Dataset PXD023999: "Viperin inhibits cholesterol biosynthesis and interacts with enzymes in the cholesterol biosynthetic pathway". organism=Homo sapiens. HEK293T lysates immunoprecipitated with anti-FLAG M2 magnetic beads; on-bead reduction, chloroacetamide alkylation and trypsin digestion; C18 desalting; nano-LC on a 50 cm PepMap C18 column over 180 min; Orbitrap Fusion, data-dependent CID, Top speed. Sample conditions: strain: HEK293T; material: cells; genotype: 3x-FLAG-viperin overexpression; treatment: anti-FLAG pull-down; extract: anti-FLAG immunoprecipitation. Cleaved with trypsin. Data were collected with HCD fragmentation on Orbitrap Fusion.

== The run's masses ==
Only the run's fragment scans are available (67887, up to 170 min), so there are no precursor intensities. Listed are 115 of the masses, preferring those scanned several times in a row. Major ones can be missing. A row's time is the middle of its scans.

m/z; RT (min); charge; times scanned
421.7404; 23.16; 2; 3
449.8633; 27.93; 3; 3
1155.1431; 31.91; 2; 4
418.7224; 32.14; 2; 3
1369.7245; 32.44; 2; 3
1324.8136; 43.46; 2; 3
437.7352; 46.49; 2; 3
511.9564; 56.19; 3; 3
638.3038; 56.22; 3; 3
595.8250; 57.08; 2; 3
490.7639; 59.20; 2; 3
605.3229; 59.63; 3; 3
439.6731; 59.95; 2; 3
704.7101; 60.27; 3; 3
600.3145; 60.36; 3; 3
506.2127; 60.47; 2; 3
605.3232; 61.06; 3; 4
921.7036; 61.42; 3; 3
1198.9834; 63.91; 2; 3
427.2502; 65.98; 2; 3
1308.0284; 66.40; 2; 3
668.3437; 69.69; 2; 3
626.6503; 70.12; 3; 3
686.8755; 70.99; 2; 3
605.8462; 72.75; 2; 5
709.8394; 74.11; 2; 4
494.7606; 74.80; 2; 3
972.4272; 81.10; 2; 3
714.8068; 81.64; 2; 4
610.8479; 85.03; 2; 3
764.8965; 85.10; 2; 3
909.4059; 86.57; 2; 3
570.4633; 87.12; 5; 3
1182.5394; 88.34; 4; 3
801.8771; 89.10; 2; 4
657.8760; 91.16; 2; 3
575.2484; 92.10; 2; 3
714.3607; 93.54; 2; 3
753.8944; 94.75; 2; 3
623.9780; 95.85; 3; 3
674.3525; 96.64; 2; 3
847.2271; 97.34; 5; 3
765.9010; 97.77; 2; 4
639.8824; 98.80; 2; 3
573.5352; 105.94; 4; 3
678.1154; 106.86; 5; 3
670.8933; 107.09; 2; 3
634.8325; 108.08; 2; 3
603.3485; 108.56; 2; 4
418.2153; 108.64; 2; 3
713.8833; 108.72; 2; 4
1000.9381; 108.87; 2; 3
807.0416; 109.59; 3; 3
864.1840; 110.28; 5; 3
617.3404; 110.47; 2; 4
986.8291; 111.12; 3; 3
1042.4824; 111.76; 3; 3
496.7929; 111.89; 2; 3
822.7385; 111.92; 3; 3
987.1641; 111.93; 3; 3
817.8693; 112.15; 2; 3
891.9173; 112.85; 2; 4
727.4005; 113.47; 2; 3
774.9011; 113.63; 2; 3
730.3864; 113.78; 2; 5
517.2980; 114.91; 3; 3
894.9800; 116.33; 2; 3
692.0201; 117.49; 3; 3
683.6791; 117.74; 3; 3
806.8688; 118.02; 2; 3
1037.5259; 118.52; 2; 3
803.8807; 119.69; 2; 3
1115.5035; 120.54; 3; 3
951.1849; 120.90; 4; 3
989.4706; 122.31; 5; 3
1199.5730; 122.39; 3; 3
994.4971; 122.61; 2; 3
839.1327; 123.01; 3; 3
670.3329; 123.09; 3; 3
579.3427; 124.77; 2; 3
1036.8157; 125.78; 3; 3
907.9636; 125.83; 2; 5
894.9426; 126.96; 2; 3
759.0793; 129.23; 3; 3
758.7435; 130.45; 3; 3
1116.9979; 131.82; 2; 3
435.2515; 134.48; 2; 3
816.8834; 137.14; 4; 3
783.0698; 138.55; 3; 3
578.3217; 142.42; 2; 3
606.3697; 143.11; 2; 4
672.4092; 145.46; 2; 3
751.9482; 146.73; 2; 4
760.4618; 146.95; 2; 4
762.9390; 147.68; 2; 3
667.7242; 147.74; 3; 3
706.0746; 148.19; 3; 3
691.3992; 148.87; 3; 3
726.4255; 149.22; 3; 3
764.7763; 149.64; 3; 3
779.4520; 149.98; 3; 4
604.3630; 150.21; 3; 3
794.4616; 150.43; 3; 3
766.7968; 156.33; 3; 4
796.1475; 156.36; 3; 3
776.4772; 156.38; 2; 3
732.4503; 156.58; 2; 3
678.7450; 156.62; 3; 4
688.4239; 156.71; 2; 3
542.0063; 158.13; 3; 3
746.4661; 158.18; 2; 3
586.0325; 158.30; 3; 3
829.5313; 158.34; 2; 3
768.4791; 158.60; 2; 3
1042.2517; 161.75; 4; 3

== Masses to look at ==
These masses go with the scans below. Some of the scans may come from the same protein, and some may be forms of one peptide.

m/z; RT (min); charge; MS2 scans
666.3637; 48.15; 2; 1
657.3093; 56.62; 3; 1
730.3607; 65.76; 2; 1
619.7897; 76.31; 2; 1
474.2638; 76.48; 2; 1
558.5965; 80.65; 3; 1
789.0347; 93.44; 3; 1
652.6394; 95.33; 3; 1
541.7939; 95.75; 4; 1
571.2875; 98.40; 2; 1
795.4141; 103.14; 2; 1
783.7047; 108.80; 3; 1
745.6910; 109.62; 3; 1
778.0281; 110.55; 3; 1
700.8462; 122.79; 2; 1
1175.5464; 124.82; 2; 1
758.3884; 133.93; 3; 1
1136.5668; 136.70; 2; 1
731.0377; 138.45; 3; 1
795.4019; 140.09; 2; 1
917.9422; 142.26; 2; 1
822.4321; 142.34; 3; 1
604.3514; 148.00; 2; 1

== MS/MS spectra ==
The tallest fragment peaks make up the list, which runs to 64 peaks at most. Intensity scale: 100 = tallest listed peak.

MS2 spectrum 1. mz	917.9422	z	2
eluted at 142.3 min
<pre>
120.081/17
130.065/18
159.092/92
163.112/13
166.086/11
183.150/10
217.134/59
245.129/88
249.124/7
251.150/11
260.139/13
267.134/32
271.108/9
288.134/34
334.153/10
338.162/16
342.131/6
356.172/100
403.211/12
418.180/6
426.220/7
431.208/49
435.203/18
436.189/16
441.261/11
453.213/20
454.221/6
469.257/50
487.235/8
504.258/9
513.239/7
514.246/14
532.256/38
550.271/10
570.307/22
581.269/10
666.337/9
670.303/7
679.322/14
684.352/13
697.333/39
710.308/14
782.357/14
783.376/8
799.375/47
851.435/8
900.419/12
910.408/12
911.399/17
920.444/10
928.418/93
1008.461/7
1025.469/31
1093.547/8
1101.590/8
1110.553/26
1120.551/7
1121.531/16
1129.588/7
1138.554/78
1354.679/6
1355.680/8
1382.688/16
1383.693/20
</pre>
Possible identities:
1. AFHITNDEPIPFWTF (0.99)
Fragment annotation: 120.081: Imm-F, 159.092: Imm-W, 166.086: y1, 217.134: internal-PF-CO, 245.129: internal-PF, 249.124: y2-H2O, 251.150: internal-HI, 260.139: internal-WT-CO, 267.134: y2, 288.134: internal-WT, 334.153: internal-FW, 338.162: b3-H2O, 342.131: internal-DEP, 356.172: b3, 431.208: internal-PFW, 435.203: y3-H2O, 441.261: a4, 453.213: y3, 469.257: b4, 513.239: b9++, 532.256: internal-PFWT, 570.307: b5, 666.337: b6-H2O, 679.322: y5-H2O, 684.352: b6, 697.333: y5, 782.357: b7-NH3, 799.375: b7, 900.419: a8, 910.408: b8-H2O, 911.399: b8-NH3, 928.418: b8, 1025.469: b9, 1110.553: a10, 1120.551: b10-H2O, 1121.531: b10-NH3, 1138.554: b10, 1354.679: a12, 1355.680: a12 isotope, 1382.688: b12, 1383.693: b12 isotope

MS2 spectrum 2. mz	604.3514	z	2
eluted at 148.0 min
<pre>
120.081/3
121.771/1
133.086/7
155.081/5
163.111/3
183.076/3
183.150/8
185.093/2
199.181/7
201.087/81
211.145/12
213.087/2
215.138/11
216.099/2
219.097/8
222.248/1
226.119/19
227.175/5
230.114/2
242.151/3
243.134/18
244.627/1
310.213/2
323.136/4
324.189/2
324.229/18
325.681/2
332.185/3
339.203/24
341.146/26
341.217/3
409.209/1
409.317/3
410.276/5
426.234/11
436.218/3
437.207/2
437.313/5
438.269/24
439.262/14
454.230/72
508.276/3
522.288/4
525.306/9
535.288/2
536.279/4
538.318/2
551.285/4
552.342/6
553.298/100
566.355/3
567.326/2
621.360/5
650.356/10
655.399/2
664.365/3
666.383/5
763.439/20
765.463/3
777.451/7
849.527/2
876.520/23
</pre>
Possible identities:
1. DPQLVPILIEA (0.99)
Fragment annotation: 183.150: internal-PI-CO, 185.093: a2, 199.181: internal-IL-CO, 201.087: y2-H2O, 211.145: internal-PI, 213.087: b2, 215.138: internal-IE-CO, 219.097: y2, 226.119: internal-PQ, 227.175: internal-IL, 242.151: internal-QL, 243.134: internal-IE, 310.213: internal-LVP, 323.136: b3-H2O, 324.229: internal-PIL, 332.185: y3, 339.203: internal-PQL, 341.146: b3, 341.217: internal-QLV, 426.234: a4, 436.218: b4-H2O, 437.207: b4-NH3, 437.313: internal-PILI, 438.269: internal-PQLV, 454.230: b4, 525.306: a5, 535.288: b5-H2O, 536.279: b5-NH3, 553.298: b5, 566.355: internal-PILIE, 650.356: b6, 655.399: y6, 763.439: b7, 876.520: b8

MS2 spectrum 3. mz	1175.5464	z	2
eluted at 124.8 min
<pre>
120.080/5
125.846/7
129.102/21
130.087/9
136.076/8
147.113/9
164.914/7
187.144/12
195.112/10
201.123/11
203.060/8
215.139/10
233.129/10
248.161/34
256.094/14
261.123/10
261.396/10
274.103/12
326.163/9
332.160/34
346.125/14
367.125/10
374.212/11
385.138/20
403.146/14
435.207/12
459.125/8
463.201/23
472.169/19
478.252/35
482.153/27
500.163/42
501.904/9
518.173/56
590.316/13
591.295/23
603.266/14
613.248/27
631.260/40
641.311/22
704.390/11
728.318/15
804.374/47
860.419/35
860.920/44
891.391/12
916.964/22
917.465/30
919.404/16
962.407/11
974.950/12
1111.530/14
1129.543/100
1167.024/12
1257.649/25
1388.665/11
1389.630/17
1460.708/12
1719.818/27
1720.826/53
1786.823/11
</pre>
Possible identities:
1. N(deam)GTEDLPYAMKPIDYYTETK (0.98)
Fragment annotation: 129.102: y1-H2O, 130.087: y1-NH3, 136.076: Imm-Y, 147.113: y1, 233.129: internal-PY-CO, 248.161: y2, 256.094: b3-H2O, 261.123: internal-PY, 274.103: b3, 332.160: internal-PYA, 346.125: internal-TED, 385.138: b4-H2O, 403.146: b4, 463.201: internal-PYAM, 478.252: y4, 500.163: b5-H2O, 518.173: b5, 591.295: internal-PYAMK, 603.266: a6, 613.248: b6-H2O, 631.260: b6, 641.311: y5, 728.318: b7, 804.374: y6, 860.419: y14++, 860.920: y14++ isotope, 891.391: b8, 916.964: y15++, 917.465: y15++ isotope, 919.404: y7, 962.407: b9, 1111.530: y9-H2O, 1129.543: y9, 1167.024: p-NH3++, 1257.649: y10, 1388.665: y11, 1719.818: y14, 1720.826: y14 isotope

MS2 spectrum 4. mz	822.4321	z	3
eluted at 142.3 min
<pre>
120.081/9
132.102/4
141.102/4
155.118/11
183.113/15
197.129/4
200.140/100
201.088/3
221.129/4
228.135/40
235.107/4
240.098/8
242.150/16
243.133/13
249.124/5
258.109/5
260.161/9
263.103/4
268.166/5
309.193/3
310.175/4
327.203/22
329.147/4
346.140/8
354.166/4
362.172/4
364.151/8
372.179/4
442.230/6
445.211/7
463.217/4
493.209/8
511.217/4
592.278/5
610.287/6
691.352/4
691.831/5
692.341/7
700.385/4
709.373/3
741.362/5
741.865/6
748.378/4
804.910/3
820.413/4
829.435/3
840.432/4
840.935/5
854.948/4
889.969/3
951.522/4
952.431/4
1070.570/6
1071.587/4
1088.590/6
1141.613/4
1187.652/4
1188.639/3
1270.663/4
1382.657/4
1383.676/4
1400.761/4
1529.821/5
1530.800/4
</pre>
Possible identities:
1. NLVDFTFVENVVHGHILAAEQL (0.90)
Fragment annotation: 120.081: Imm-F, 132.102: y1, 200.140: a2, 201.088: internal-AE, 221.129: internal-FT-CO, 228.135: b2, 235.107: internal-DF-CO, 240.098: internal-EQ-H2O, 242.150: y2-H2O, 243.133: y2-NH3, 249.124: internal-FT, 258.109: internal-EQ, 260.161: y2, 263.103: internal-DF, 309.193: b3-H2O, 310.175: b3-NH3, 327.203: b3, 329.147: internal-AEQ, 346.140: internal-DFT-H2O, 362.172: internal-VDF, 364.151: internal-DFT, 372.179: y3-NH3, 442.230: b4, 463.217: internal-VDFT, 511.217: internal-DFTF, 951.522: y9, 1070.570: y10-H2O, 1088.590: y10, 1187.652: y11, 1400.761: y13, 1529.821: y14

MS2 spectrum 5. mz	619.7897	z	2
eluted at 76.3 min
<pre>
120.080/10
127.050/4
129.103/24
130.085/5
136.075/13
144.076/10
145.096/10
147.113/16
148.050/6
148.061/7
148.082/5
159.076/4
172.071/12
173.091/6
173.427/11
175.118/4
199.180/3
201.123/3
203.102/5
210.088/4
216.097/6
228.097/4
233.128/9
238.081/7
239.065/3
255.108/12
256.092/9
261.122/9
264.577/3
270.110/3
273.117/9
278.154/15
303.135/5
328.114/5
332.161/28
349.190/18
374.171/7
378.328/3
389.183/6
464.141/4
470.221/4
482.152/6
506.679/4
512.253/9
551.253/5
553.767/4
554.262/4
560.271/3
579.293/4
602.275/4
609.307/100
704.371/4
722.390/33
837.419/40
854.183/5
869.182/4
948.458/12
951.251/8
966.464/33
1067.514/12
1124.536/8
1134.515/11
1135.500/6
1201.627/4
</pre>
Possible identities:
1. NGTEDLPYAMK (0.99)
Fragment annotation: 129.103: y1-H2O, 130.085: y1-NH3, 136.075: Imm-Y, 144.076: a2, 147.113: y1, 159.076: internal-GT, 172.071: b2, 255.108: b3-H2O, 256.092: b3-NH3, 261.122: y2-NH3, 273.117: b3, 278.154: y2, 332.161: y3-NH3, 349.190: y3, 512.253: y4, 553.767: y10-H2O++, 554.262: y10-NH3++, 609.307: y5, 722.390: y6, 837.419: y7, 948.458: y8-H2O, 966.464: y8, 1067.514: y9, 1124.536: y10

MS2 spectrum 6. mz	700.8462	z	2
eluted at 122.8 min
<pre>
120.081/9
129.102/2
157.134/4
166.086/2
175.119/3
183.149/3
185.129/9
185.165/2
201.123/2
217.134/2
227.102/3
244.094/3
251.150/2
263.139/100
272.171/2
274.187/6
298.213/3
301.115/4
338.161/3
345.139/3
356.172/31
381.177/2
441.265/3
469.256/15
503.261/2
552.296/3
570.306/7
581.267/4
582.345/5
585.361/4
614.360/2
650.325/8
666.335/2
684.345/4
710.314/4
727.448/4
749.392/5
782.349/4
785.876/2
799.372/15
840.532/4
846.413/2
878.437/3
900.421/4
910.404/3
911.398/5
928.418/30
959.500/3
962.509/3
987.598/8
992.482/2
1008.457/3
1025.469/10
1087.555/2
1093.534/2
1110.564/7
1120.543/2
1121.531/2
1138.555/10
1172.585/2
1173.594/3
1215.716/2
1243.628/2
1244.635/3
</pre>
Against scan 1, the neutral mass is about 434.19 Da lighter. Recurring here: scan 1's b4, b5, b6, b7, b8, b9, b10 and y1. Moved by the same mass: that scan's y5 to 263.139 (y2 here).
Possible identities:
1. AFHITNDEPIPF (0.99)
Fragment annotation: 120.081: Imm-F, 166.086: y1, 227.102: internal-EP, 251.150: internal-HI, 263.139: y2, 338.161: b3-H2O, 356.172: b3, 469.256: b4, 552.296: b5-H2O, 570.306: b5, 666.335: b6-H2O, 684.345: b6, 782.349: b7-NH3, 799.372: b7, 900.421: a8, 910.404: b8-H2O, 911.398: b8-NH3, 928.418: b8, 1025.469: b9, 1110.564: a10, 1120.543: b10-H2O, 1121.531: b10-NH3, 1138.555: b10

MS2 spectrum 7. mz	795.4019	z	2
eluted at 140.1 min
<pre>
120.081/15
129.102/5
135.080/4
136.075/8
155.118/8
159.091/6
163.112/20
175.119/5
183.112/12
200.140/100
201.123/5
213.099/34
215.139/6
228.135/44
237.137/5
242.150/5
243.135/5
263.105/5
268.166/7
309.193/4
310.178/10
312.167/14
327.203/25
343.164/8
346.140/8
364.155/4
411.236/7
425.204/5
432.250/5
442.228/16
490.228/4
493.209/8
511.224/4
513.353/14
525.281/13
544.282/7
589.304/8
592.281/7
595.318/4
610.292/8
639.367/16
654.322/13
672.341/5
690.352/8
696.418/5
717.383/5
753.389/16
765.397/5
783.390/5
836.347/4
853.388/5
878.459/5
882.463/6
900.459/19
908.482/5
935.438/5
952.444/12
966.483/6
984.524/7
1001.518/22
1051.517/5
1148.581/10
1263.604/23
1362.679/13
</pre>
Relative to scan 4, the neutral mass is about 875.49 Da lighter. Shared peaks include scan 4's b2, b3 and b4. Moved by the same mass: that scan's y10 to 213.099 (y2 here), y11 to 312.167 (y3 here), y13 to 525.281 (y5 here), y14 to 654.322 (y6 here).
Possible identities:
1. NLVDFTFVENVVHG (0.99)
Fragment annotation: 120.081: Imm-F, 200.140: a2, 213.099: y2, 228.135: b2, 237.137: internal-VH, 263.105: internal-DF, 309.193: b3-H2O, 310.178: b3-NH3, 312.167: y3, 327.203: b3, 343.164: internal-VEN, 411.236: y4, 425.204: b4-NH3, 442.228: b4, 490.228: internal-FVEN, 511.224: internal-DFTF, 525.281: y5, 589.304: b5, 654.322: y6, 672.341: b6-H2O, 690.352: b6, 753.389: y7, 900.459: y8, 1001.518: y9, 1148.581: y10, 1263.604: y11, 1362.679: y12

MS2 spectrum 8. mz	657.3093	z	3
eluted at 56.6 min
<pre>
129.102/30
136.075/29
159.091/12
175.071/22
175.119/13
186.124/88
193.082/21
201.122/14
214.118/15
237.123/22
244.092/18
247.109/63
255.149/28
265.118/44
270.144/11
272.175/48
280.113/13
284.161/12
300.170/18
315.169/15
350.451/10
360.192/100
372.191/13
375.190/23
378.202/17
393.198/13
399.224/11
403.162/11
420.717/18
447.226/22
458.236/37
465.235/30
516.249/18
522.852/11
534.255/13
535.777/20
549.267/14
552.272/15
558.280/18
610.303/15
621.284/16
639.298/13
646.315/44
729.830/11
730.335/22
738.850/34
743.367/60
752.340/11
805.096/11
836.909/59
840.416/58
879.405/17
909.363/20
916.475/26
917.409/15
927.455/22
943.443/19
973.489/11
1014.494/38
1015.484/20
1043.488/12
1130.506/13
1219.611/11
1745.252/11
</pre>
Possible identities:
1. (cam)-GVNTVFHC(cam)ASPPPSSNNK (0.30)
Fragment annotation: 129.102: y1-H2O, 186.124: a2, 214.118: b2, 300.170: a3, 315.169: internal-VNT, 372.191: y7++, 420.717: y8++, 549.267: y5, 639.298: y12-H2O++, 646.315: y6, 743.367: y7, 840.416: y8, 927.455: y9, 1015.484: a9, 1043.488: b9, 1130.506: b10

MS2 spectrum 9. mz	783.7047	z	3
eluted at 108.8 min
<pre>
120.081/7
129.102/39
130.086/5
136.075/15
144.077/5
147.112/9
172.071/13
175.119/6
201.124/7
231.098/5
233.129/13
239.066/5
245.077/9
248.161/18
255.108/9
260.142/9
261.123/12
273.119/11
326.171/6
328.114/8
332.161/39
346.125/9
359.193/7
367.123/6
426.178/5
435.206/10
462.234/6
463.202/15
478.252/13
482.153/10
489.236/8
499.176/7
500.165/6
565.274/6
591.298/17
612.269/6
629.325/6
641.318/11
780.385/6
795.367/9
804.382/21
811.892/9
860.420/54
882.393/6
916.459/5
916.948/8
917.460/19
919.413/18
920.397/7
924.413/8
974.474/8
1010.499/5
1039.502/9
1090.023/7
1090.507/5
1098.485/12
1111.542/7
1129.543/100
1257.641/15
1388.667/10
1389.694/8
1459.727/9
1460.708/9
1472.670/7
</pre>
Against scan 3, the neutral mass is about 0.99 Da lighter. Recurring here: scan 3's y5, y6, y7, y9, y10, y11, y14++ and y15++. Shifted by that mass: scan 3's b3 to 273.119.
Possible identities:
1. NGTEDLPYAMKPIDYYTETK (0.99)
Fragment annotation: 129.102: y1-H2O, 130.086: y1-NH3, 136.075: Imm-Y, 144.077: a2, 147.112: y1, 172.071: b2, 231.098: internal-TE, 233.129: internal-PY-CO, 245.077: internal-ED, 248.161: y2, 255.108: b3-H2O, 260.142: internal-MK, 261.123: internal-PY, 273.119: b3, 326.171: internal-DLP, 328.114: internal-TED-H2O, 332.161: internal-PYA, 346.125: internal-TED, 359.193: y3-H2O, 463.202: internal-PYAM, 478.252: y4, 489.236: internal-DLPY, 499.176: b5-H2O, 500.165: b5-NH3, 565.274: y9++, 591.298: internal-PYAMK, 612.269: b6-H2O, 629.325: y10++, 641.318: y5, 804.382: y6, 811.892: y13++, 860.420: y14++, 916.948: y15++, 919.413: y7, 974.474: y16++, 1111.542: y9-H2O, 1129.543: y9, 1257.641: y10, 1388.667: y11, 1459.727: y12

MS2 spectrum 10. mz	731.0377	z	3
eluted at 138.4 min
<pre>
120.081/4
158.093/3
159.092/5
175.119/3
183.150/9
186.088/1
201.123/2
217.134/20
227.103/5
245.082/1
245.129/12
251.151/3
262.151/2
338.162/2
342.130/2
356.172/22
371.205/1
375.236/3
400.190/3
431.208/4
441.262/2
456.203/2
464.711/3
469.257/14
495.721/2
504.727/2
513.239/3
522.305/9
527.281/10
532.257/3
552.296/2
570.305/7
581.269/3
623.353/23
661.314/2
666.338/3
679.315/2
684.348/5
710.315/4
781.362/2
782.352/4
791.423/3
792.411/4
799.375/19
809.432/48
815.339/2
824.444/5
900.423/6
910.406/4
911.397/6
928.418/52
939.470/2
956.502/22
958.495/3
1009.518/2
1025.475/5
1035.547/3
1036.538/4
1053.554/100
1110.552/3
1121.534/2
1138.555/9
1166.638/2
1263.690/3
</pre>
Against scan 1, the neutral mass is about 356.22 Da heavier. The peaks in common include scan 1's b4, b5, b6, b7, b8, b9, b9++ and b10. Moved by the same mass: scan 1's y1 to 522.305 (y4 here), y2 to 623.353 (y5 here), y3 to 809.432 (y6 here), y5 to 1053.554 (y8 here).
Possible identities:
1. AFHITNDEPIPFWTFLSR (0.99)
Fragment annotation: 120.081: Imm-F, 158.093: y1-NH3, 159.092: Imm-W, 175.119: y1, 201.123: internal-LS, 217.134: internal-PF-CO, 227.103: internal-EP, 245.129: internal-PF, 251.151: internal-HI, 262.151: y2, 338.162: b3-H2O, 342.130: internal-DEP, 356.172: b3, 375.236: y3, 400.190: b7++, 431.208: internal-PFW, 441.262: a4, 456.203: b8-NH3++, 464.711: b8++, 469.257: b4, 504.727: b9-NH3++, 513.239: b9++, 522.305: y4, 527.281: y8++, 532.257: internal-PFWT, 552.296: b5-H2O, 570.305: b5, 623.353: y5, 666.338: b6-H2O, 684.348: b6, 781.362: b7-H2O, 782.352: b7-NH3, 791.423: y6-H2O, 792.411: y6-NH3, 799.375: b7, 809.432: y6, 900.423: b15-NH3++, 910.406: b8-H2O, 911.397: b8-NH3, 928.418: b8, 939.470: y7-NH3, 956.502: y7, 1025.475: b9, 1035.547: y8-H2O, 1053.554: y8, 1121.534: b10-NH3, 1138.555: b10, 1166.638: y9, 1263.690: y10

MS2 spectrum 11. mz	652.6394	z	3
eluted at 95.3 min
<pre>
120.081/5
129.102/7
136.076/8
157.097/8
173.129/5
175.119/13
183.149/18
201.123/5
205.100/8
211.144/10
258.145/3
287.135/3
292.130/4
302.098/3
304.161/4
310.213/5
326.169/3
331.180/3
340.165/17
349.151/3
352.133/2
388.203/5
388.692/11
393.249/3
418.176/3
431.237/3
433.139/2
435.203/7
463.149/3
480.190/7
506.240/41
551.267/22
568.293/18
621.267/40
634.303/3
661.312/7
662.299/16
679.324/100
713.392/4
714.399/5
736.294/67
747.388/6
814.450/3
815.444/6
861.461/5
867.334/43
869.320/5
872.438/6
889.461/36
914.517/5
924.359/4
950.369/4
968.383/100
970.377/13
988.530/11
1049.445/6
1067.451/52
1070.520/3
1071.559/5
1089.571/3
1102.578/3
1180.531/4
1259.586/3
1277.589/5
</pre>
Possible identities:
1. KAMGYQPLVTMDDAMER (0.99)
Fragment annotation: 136.076: Imm-Y, 173.129: internal-VT-CO, 175.119: y1, 183.149: internal-PL-CO, 201.123: internal-VT, 211.144: internal-PL, 287.135: y2-NH3, 292.130: internal-YQ, 302.098: internal-DDA, 304.161: y2, 310.213: internal-PLV, 331.180: b3, 340.165: b6++, 349.151: internal-GYQ, 352.133: internal-MGY, 388.203: b4, 388.692: b7++, 418.176: y3-NH3, 433.139: internal-MDDA, 435.203: y3, 463.149: internal-TMDD, 480.190: internal-MGYQ, 506.240: y4, 551.267: b5, 621.267: y5, 661.312: b6-H2O, 662.299: b6-NH3, 679.324: b6, 736.294: y6, 861.461: a8, 867.334: y7, 872.438: b8-NH3, 889.461: b8, 950.369: y8-H2O, 968.383: y8, 988.530: b9, 1049.445: y9-H2O, 1067.451: y9, 1071.559: b10-H2O, 1089.571: b10, 1180.531: y10, 1259.586: y11-H2O, 1277.589: y11

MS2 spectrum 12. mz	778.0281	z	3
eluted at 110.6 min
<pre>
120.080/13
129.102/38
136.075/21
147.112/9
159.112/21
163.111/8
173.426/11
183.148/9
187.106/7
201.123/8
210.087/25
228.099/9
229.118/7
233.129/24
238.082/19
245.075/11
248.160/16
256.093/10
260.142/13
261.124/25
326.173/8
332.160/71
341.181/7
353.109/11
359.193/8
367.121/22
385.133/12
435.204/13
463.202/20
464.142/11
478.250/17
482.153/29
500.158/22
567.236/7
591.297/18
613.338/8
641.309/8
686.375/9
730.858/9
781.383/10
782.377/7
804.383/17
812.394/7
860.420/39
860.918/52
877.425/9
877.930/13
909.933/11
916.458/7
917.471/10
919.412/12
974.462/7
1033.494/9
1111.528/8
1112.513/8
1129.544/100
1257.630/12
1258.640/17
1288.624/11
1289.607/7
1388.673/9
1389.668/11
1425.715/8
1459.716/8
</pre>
Compared with scan 9, this peptide measures about 17.03 Da lighter. Shared peaks include scan 9's y6, y7, y9, y10, y11, y12, y14++ and y16++. Shifted by that mass: that scan's b3 to 256.093.
Possible identities:
1. N(-nh3)GTEDLPYAMKPIDYYTETK (0.70)
Fragment annotation: 129.102: y1-H2O, 136.075: Imm-Y, 147.112: y1, 201.123: internal-DL-CO, 228.099: a3, 229.118: internal-DL, 233.129: internal-PY-CO, 238.082: b3-H2O, 245.075: internal-ED, 248.160: y2, 256.093: b3, 260.142: internal-MK, 261.124: internal-PY, 326.173: internal-DLP, 332.160: internal-PYA, 359.193: y3-H2O, 367.121: b4-H2O, 385.133: b4, 463.202: internal-PYAM, 478.250: y4, 482.153: b5-H2O, 500.158: b5, 591.297: internal-PYAMK, 641.309: y5, 804.383: y6, 860.420: y14++, 860.918: y14++ isotope, 919.412: y7, 974.462: y16++, 1111.528: y9-H2O, 1112.513: y9-NH3, 1129.544: y9, 1257.630: y10, 1258.640: y10 isotope, 1388.673: y11, 1389.668: y11 isotope, 1459.716: y12

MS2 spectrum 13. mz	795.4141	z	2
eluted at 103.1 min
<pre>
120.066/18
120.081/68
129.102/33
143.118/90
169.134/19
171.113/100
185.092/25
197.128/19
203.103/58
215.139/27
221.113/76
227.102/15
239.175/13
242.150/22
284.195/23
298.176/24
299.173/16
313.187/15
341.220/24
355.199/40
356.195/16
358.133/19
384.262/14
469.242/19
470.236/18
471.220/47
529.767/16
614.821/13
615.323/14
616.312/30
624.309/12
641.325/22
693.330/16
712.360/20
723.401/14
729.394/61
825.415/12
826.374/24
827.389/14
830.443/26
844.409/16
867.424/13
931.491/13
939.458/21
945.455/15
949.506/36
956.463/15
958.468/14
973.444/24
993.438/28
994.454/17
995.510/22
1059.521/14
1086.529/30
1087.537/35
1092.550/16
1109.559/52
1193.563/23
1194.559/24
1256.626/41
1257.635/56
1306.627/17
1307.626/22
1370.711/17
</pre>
Possible identities:
1. AVLGANDPEKNFLTT (0.99)
Fragment annotation: 120.066: y1, 120.081: Imm-F, 143.118: a2, 171.113: b2, 197.128: internal-LT-H2O, 203.103: y2-H2O, 215.139: internal-LT, 221.113: y2, 227.102: internal-PE, 242.150: internal-LGA, 284.195: b3, 341.220: b4, 355.199: internal-PEK, 356.195: internal-LGAN, 358.133: internal-GAND, 469.242: internal-PEKN, 616.312: y11-H2O++, 624.309: b7-NH3, 641.325: b7, 723.401: y6, 729.394: internal-PEKNFL, 867.424: b9, 931.491: y8-H2O, 949.506: y8, 995.510: b10, 1092.550: b11-NH3, 1109.559: b11, 1256.626: b12, 1257.635: b12 isotope, 1306.627: y12, 1307.626: y12 isotope

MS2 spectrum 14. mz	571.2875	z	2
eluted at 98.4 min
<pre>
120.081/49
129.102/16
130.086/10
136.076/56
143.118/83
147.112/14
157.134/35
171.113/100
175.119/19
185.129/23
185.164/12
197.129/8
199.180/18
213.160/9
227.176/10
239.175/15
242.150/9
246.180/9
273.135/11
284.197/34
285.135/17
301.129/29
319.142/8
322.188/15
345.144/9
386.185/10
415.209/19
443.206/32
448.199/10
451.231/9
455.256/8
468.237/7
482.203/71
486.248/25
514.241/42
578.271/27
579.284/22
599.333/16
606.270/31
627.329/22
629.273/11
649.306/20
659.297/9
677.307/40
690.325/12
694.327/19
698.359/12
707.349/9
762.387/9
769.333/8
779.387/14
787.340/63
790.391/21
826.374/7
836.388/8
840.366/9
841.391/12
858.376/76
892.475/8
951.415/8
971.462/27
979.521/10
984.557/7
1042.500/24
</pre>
Possible identities:
1. VALAGTFHYY (0.99)
Fragment annotation: 120.081: Imm-F, 136.076: Imm-Y, 143.118: a2, 157.134: internal-AL-CO, 171.113: b2, 185.129: internal-AL, 242.150: internal-LAG, 273.135: internal-HY-CO, 284.197: b3, 285.135: internal-FH, 301.129: internal-HY, 345.144: y2, 386.185: internal-TFH, 443.206: internal-GTFH, 448.199: internal-FHY, 482.203: y3, 629.273: y4, 769.333: y6-H2O, 787.340: y6, 840.366: y7-H2O, 858.376: y7, 971.462: y8, 1042.500: y9

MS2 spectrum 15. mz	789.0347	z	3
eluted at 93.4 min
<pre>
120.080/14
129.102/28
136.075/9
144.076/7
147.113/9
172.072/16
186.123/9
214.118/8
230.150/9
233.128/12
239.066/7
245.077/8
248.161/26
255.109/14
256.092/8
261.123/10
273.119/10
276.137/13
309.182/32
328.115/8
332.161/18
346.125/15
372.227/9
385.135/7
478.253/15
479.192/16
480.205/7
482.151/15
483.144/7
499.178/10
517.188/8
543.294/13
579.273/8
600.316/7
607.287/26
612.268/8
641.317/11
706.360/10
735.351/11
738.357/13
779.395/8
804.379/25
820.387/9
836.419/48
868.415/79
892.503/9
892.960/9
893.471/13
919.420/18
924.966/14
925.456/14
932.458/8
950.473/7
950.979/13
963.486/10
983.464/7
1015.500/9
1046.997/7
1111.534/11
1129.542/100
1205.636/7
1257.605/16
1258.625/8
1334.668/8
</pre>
Compared with scan 9, the neutral mass is about 15.99 Da heavier. Recurring here: that scan's b2, b3, y1, y2, y4, y5, y6 and y9. Moved by the same mass, divided by the ion's charge: that scan's y14++ to 868.415.
Possible identities:
1. NGTEDLPYAM(ox)KPIDYYTETK (0.99)
Fragment annotation: 129.102: y1-H2O, 136.075: Imm-Y, 144.076: a2, 147.113: y1, 172.072: b2, 230.150: y2-H2O, 233.128: internal-PY-CO, 245.077: internal-ED, 248.161: y2, 255.109: b3-H2O, 256.092: b3-NH3, 261.123: internal-PY, 273.119: b3, 276.137: internal-M(ox)K, 328.115: internal-TED-H2O, 332.161: internal-PYA, 346.125: internal-TED, 385.135: b4-NH3, 478.253: y4, 499.178: b5-H2O, 517.188: b5, 612.268: b6-H2O, 641.317: y5, 706.360: y12-CH4SO++, 738.357: y12++, 804.379: y6, 836.419: y14-CH4SO++, 868.415: y14++, 892.960: y15-CH4SO++, 924.966: y15++, 1046.997: y17++, 1111.534: y9-H2O, 1129.542: y9

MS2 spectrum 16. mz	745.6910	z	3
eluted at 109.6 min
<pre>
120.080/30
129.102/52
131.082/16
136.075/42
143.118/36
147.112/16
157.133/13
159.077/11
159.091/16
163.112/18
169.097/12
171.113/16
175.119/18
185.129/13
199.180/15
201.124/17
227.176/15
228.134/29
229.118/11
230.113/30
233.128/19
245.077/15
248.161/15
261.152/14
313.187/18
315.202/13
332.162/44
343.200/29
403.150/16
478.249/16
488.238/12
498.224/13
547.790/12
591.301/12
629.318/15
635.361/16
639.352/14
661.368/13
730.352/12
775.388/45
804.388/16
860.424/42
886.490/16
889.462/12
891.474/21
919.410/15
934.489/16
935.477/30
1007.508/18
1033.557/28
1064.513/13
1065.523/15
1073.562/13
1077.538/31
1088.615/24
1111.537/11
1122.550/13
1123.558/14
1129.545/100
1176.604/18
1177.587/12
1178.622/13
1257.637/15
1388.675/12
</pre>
Compared with scan 9, this peptide measures about 114.04 Da lighter. Recurring here: that scan's y4, y6, y7, y9, y10, y10++, y11 and y14++. Moved by the same mass: that scan's b3 to 159.077 (b2 here).
Possible identities:
1. GTEDLPYAMKPIDYYTETK (0.99)
Fragment annotation: 129.102: y1-H2O, 131.082: a2, 136.075: Imm-Y, 147.112: y1, 159.077: b2, 248.161: y2, 332.162: internal-PYA, 403.150: b4, 478.249: y4, 498.224: b5-H2O, 591.301: internal-PYAMK, 629.318: y10++, 730.352: y12++, 804.388: y6, 860.424: y14++, 919.410: y7, 1111.537: y9-H2O, 1129.545: y9, 1257.637: y10, 1388.675: y11

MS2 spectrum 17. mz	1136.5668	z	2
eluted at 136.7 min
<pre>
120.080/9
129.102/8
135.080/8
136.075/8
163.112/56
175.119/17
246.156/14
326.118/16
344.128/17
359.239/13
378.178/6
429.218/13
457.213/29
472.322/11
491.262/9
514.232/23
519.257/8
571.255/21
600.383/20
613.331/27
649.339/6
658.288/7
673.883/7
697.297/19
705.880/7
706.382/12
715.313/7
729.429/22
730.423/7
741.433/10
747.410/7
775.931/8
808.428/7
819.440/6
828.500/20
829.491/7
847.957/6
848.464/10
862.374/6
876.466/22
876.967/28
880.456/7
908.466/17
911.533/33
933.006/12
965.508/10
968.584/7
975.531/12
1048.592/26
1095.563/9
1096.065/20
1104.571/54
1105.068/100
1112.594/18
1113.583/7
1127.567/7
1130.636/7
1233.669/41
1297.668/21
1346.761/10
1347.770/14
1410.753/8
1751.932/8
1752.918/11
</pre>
Possible identities:
1. C(pyrocam)TVIGGSGFLGQHM(ox)VEQLLAR (0.70)
Fragment annotation: 120.080: Imm-F, 175.119: y1, 246.156: y2, 326.118: b3-H2O, 344.128: b3, 359.239: y3, 429.218: a4, 457.213: b4, 472.322: y4, 514.232: b5, 571.255: b6, 600.383: y5, 649.339: y11++, 658.288: b7, 673.883: y12-CH4SO++, 697.297: b8-H2O, 705.880: y12++, 715.313: b8, 729.429: y6, 828.500: y7, 862.374: b9, 876.466: y17-CH4SO++, 876.967: y17-CH4SO++ isotope, 908.466: y17++, 911.533: y8-CH4SO, 975.531: y8, 1048.592: y9-CH4SO, 1095.563: y9-NH3, 1104.571: p-CH4SO++, 1105.068: p-CH4SO++ isotope, 1112.594: y9, 1127.567: p-H2O++, 1233.669: y11-CH4SO, 1297.668: y11, 1346.761: y12-CH4SO, 1347.770: y12-CH4SO isotope, 1410.753: y12, 1751.932: y17-CH4SO

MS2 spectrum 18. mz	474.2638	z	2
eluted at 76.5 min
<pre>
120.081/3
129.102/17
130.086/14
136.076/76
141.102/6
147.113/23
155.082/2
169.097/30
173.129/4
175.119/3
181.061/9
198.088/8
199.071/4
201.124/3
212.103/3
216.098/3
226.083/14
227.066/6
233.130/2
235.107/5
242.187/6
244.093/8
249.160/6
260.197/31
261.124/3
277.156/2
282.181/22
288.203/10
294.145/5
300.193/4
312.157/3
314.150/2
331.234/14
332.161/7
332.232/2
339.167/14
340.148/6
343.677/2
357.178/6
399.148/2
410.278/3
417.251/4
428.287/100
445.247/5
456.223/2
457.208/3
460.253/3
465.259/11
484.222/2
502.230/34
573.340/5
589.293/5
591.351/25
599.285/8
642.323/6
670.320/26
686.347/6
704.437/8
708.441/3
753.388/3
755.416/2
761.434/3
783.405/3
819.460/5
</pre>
Possible identities:
1. QDLYPALK (0.99)
Fragment annotation: 129.102: y1-H2O, 130.086: y1-NH3, 136.076: Imm-Y, 141.102: internal-PA-CO, 147.113: y1, 169.097: internal-PA, 216.098: a2, 226.083: b2-H2O, 227.066: b2-NH3, 233.130: internal-YP-CO, 242.187: y2-H2O, 244.093: b2, 249.160: internal-LY-CO, 260.197: y2, 261.124: internal-YP, 277.156: internal-LY, 282.181: internal-PAL, 331.234: y3, 332.161: internal-YPA, 339.167: b3-H2O, 340.148: b3-NH3, 357.178: b3, 410.278: y4-H2O, 428.287: y4, 445.247: internal-LYPA, 465.259: p-H2O++, 502.230: b4-H2O, 591.351: y5, 599.285: b5-H2O, 670.320: b6-H2O, 704.437: y6, 783.405: b7-H2O, 819.460: y7

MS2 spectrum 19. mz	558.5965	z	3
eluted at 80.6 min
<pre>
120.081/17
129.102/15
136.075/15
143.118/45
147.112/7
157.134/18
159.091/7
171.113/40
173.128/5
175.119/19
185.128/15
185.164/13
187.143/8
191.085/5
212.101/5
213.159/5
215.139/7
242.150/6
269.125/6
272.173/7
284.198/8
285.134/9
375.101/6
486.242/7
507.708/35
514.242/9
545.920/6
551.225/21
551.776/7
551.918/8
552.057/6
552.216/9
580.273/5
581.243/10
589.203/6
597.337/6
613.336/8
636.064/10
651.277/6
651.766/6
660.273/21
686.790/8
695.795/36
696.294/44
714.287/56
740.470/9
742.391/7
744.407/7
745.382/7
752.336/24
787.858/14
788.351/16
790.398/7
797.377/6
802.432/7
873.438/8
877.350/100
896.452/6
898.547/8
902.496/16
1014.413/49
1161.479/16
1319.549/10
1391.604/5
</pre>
Against scan 14, this peptide measures about 532.21 Da heavier. The peaks in common include scan 14's b2 and b3. Shifted by that mass: scan 14's y2 to 877.350 (y6 here), y3 to 1014.413 (y7 here), y4 to 1161.479 (y8 here), y6 to 1319.549 (y10 here).
Possible identities:
1. VALAGTFHYYSC(cam)ER (0.99)
Fragment annotation: 120.081: Imm-F, 136.075: Imm-Y, 143.118: a2, 157.134: internal-AL-CO, 171.113: b2, 175.119: y1, 185.128: internal-AL, 242.150: internal-LAG, 284.198: b3, 285.134: internal-FH, 507.708: y7++, 551.225: y4, 581.243: y8++, 651.277: y10-H2O++, 651.766: y10-NH3++, 660.273: y10++, 686.790: y11-H2O++, 695.795: y11++, 696.294: y11++ isotope, 714.287: y5, 752.336: y12++, 787.858: y13++, 877.350: y6, 1014.413: y7, 1161.479: y8, 1319.549: y10

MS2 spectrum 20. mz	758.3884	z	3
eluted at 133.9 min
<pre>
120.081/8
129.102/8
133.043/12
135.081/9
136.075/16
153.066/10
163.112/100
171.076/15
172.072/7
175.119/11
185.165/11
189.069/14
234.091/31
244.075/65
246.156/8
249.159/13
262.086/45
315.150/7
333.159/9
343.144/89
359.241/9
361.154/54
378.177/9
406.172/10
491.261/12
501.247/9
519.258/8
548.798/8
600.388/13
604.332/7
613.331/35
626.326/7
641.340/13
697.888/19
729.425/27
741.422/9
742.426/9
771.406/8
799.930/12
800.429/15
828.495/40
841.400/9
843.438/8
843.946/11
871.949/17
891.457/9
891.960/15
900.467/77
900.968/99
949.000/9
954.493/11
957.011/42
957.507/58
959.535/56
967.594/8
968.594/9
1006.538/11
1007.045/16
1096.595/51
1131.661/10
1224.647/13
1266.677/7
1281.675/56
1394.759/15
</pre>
Possible identities:
1. C(cam)TVIGGSGFLGQHMVEQLLAR (0.99)
Fragment annotation: 120.081: Imm-F, 133.043: a1, 175.119: y1, 234.091: a2, 244.075: b2-H2O, 246.156: y2, 262.086: b2, 333.159: a3, 343.144: b3-H2O, 359.241: y3, 361.154: b3, 548.798: y9++, 600.388: y5, 641.340: y11++, 697.888: y12++, 729.425: y6, 799.930: y14++, 800.429: y14++ isotope, 828.495: y7, 843.438: y15++, 843.946: y15++ isotope, 871.949: y16++, 891.457: y17-H2O++, 891.960: y17-NH3++, 900.467: y17++, 900.968: y17++ isotope, 957.011: y18++, 957.507: y18++ isotope, 959.535: y8, 1006.538: y19++, 1007.045: y19++ isotope, 1096.595: y9, 1224.647: y10, 1281.675: y11, 1394.759: y12

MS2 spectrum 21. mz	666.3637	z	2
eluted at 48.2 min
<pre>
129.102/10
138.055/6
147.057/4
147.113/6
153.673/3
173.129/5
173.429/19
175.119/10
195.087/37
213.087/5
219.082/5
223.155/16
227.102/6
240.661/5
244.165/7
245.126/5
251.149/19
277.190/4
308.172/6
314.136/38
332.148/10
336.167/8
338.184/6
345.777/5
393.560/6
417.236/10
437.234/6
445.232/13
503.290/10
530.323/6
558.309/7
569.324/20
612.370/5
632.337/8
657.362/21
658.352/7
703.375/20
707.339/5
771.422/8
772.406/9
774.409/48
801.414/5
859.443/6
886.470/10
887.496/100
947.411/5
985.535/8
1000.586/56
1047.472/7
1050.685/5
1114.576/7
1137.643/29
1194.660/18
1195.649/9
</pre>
Possible identities:
1. HGHILAAEQLSR (0.99)
Fragment annotation: 175.119: y1, 195.087: b2, 223.155: internal-HI-CO, 245.126: y2-NH3, 251.149: internal-HI, 308.172: internal-GHI, 314.136: b3-H2O, 332.148: b3, 417.236: a4, 445.232: b4, 503.290: y4, 530.323: a5, 558.309: b5, 569.324: y10++, 632.337: y5, 657.362: p-H2O++, 703.375: y6, 774.409: y7, 887.496: y8, 1000.586: y9, 1137.643: y10, 1194.660: y11

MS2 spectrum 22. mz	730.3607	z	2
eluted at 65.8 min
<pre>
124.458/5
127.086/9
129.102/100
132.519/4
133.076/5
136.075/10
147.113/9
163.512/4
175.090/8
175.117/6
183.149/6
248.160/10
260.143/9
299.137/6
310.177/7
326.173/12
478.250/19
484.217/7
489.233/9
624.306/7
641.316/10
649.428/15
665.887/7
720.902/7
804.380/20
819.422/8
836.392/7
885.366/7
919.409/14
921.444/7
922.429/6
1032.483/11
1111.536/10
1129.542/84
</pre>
Relative to scan 16, the neutral mass is about 775.34 Da lighter. Recurring here: that scan's y1, y2, y4, y6, y7 and y9.
Possible identities:
1. AMKPIDYYTETK (0.99)
Fragment annotation: 129.102: y1-H2O, 136.075: Imm-Y, 147.113: y1, 175.090: a2, 248.160: y2, 260.143: internal-MK, 326.173: internal-PID, 478.250: y4, 489.233: internal-PIDY, 641.316: y5, 804.380: y6, 819.422: b7, 919.409: y7, 1032.483: y8, 1111.536: y9-H2O, 1129.542: y9

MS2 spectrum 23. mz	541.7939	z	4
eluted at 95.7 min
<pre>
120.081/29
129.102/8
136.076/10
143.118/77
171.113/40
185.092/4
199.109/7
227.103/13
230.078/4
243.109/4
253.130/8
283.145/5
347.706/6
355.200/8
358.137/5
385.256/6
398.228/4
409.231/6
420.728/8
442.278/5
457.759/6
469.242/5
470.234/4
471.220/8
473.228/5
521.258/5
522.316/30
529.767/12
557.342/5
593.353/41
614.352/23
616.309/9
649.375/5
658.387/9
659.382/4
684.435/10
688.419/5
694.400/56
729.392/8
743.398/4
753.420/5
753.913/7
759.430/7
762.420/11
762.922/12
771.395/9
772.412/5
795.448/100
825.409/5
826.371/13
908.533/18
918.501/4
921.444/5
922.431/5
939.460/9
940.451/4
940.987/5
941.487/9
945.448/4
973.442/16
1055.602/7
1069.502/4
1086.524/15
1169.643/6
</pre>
Compared with scan 13, the neutral mass is about 574.33 Da heavier. Shared peaks include that scan's b2. Moved by the same mass: scan 13's y1 to 694.400 (y6 here), y2 to 795.448 (y7 here).
Possible identities:
1. AVLGANDPEKNFLTTAIRPH (0.99)
Fragment annotation: 120.081: Imm-F, 143.118: a2, 171.113: b2, 199.109: internal-PE-CO, 227.103: internal-PE, 230.078: internal-ND, 243.109: internal-GAN, 253.130: y2, 347.706: y6++, 355.200: internal-PEK, 358.137: internal-GAND, 398.228: y7++, 409.231: y3, 442.278: internal-TAIR, 469.242: internal-PEKN, 522.316: y4, 593.353: y5, 616.309: internal-PEKNF, 649.375: y11++, 694.400: y6, 729.392: internal-PEKNFL, 753.420: y13-H2O++, 753.913: y13-NH3++, 762.420: y13++, 762.922: y13++ isotope, 795.448: y7, 908.533: y8, 940.987: y17++, 941.487: y17++ isotope, 1055.602: y9, 1169.643: y10

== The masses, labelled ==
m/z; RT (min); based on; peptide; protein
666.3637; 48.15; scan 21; HGHILAAEQLSR; NSDHL
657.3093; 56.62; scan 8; (cam)-GVNTVFHC(cam)ASPPPSSNNK (only a guess); NSDHL, if the peptide is right
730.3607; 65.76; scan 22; AMKPIDYYTETK; NSDHL
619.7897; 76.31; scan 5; NGTEDLPYAMK; NSDHL
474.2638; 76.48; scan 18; QDLYPALK; NSDHL
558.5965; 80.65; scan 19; VALAGTFHYYSC(cam)ER; NSDHL
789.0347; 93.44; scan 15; NGTEDLPYAM(ox)KPIDYYTETK; NSDHL
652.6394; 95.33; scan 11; KAMGYQPLVTMDDAMER; NSDHL
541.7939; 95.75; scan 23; AVLGANDPEKNFLTTAIRPH; NSDHL
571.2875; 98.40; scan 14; VALAGTFHYY; NSDHL
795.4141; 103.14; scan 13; AVLGANDPEKNFLTT; NSDHL
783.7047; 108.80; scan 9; NGTEDLPYAMKPIDYYTETK; NSDHL
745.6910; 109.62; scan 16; GTEDLPYAMKPIDYYTETK; NSDHL
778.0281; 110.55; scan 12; N(-nh3)GTEDLPYAMKPIDYYTETK (uncertain); NSDHL, if the peptide is right
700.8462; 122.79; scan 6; AFHITNDEPIPF; NSDHL
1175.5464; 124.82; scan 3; N(deam)GTEDLPYAMKPIDYYTETK; NSDHL
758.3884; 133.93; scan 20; C(cam)TVIGGSGFLGQHMVEQLLAR; NSDHL
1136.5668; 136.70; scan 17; C(pyrocam)TVIGGSGFLGQHM(ox)VEQLLAR (uncertain); NSDHL, if the peptide is right
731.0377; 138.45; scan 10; AFHITNDEPIPFWTFLSR; NSDHL
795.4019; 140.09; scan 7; NLVDFTFVENVVHG; NSDHL
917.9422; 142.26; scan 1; AFHITNDEPIPFWTF; NSDHL
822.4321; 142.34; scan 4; NLVDFTFVENVVHGHILAAEQL; NSDHL
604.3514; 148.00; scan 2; DPQLVPILIEA; NSDHL

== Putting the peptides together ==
- Scans 1, 2, 3, 4, 5, 6, 7, 9, 10, 11, 13, 14, 15, 16, 18, 19, 20, 21, 22 and 23: 18 peptides of Sterol-4-alpha-carboxylate 3-dehydrogenase, decarboxylating (NSDHL, Q15738). These scans cover residues 40-60, 89-96, 157-176, 182-201, 208-218, 233-256, 264-281, 329-342 and 345-361 of its 373 residues. Scans 8, 12 and 17 may belong here too.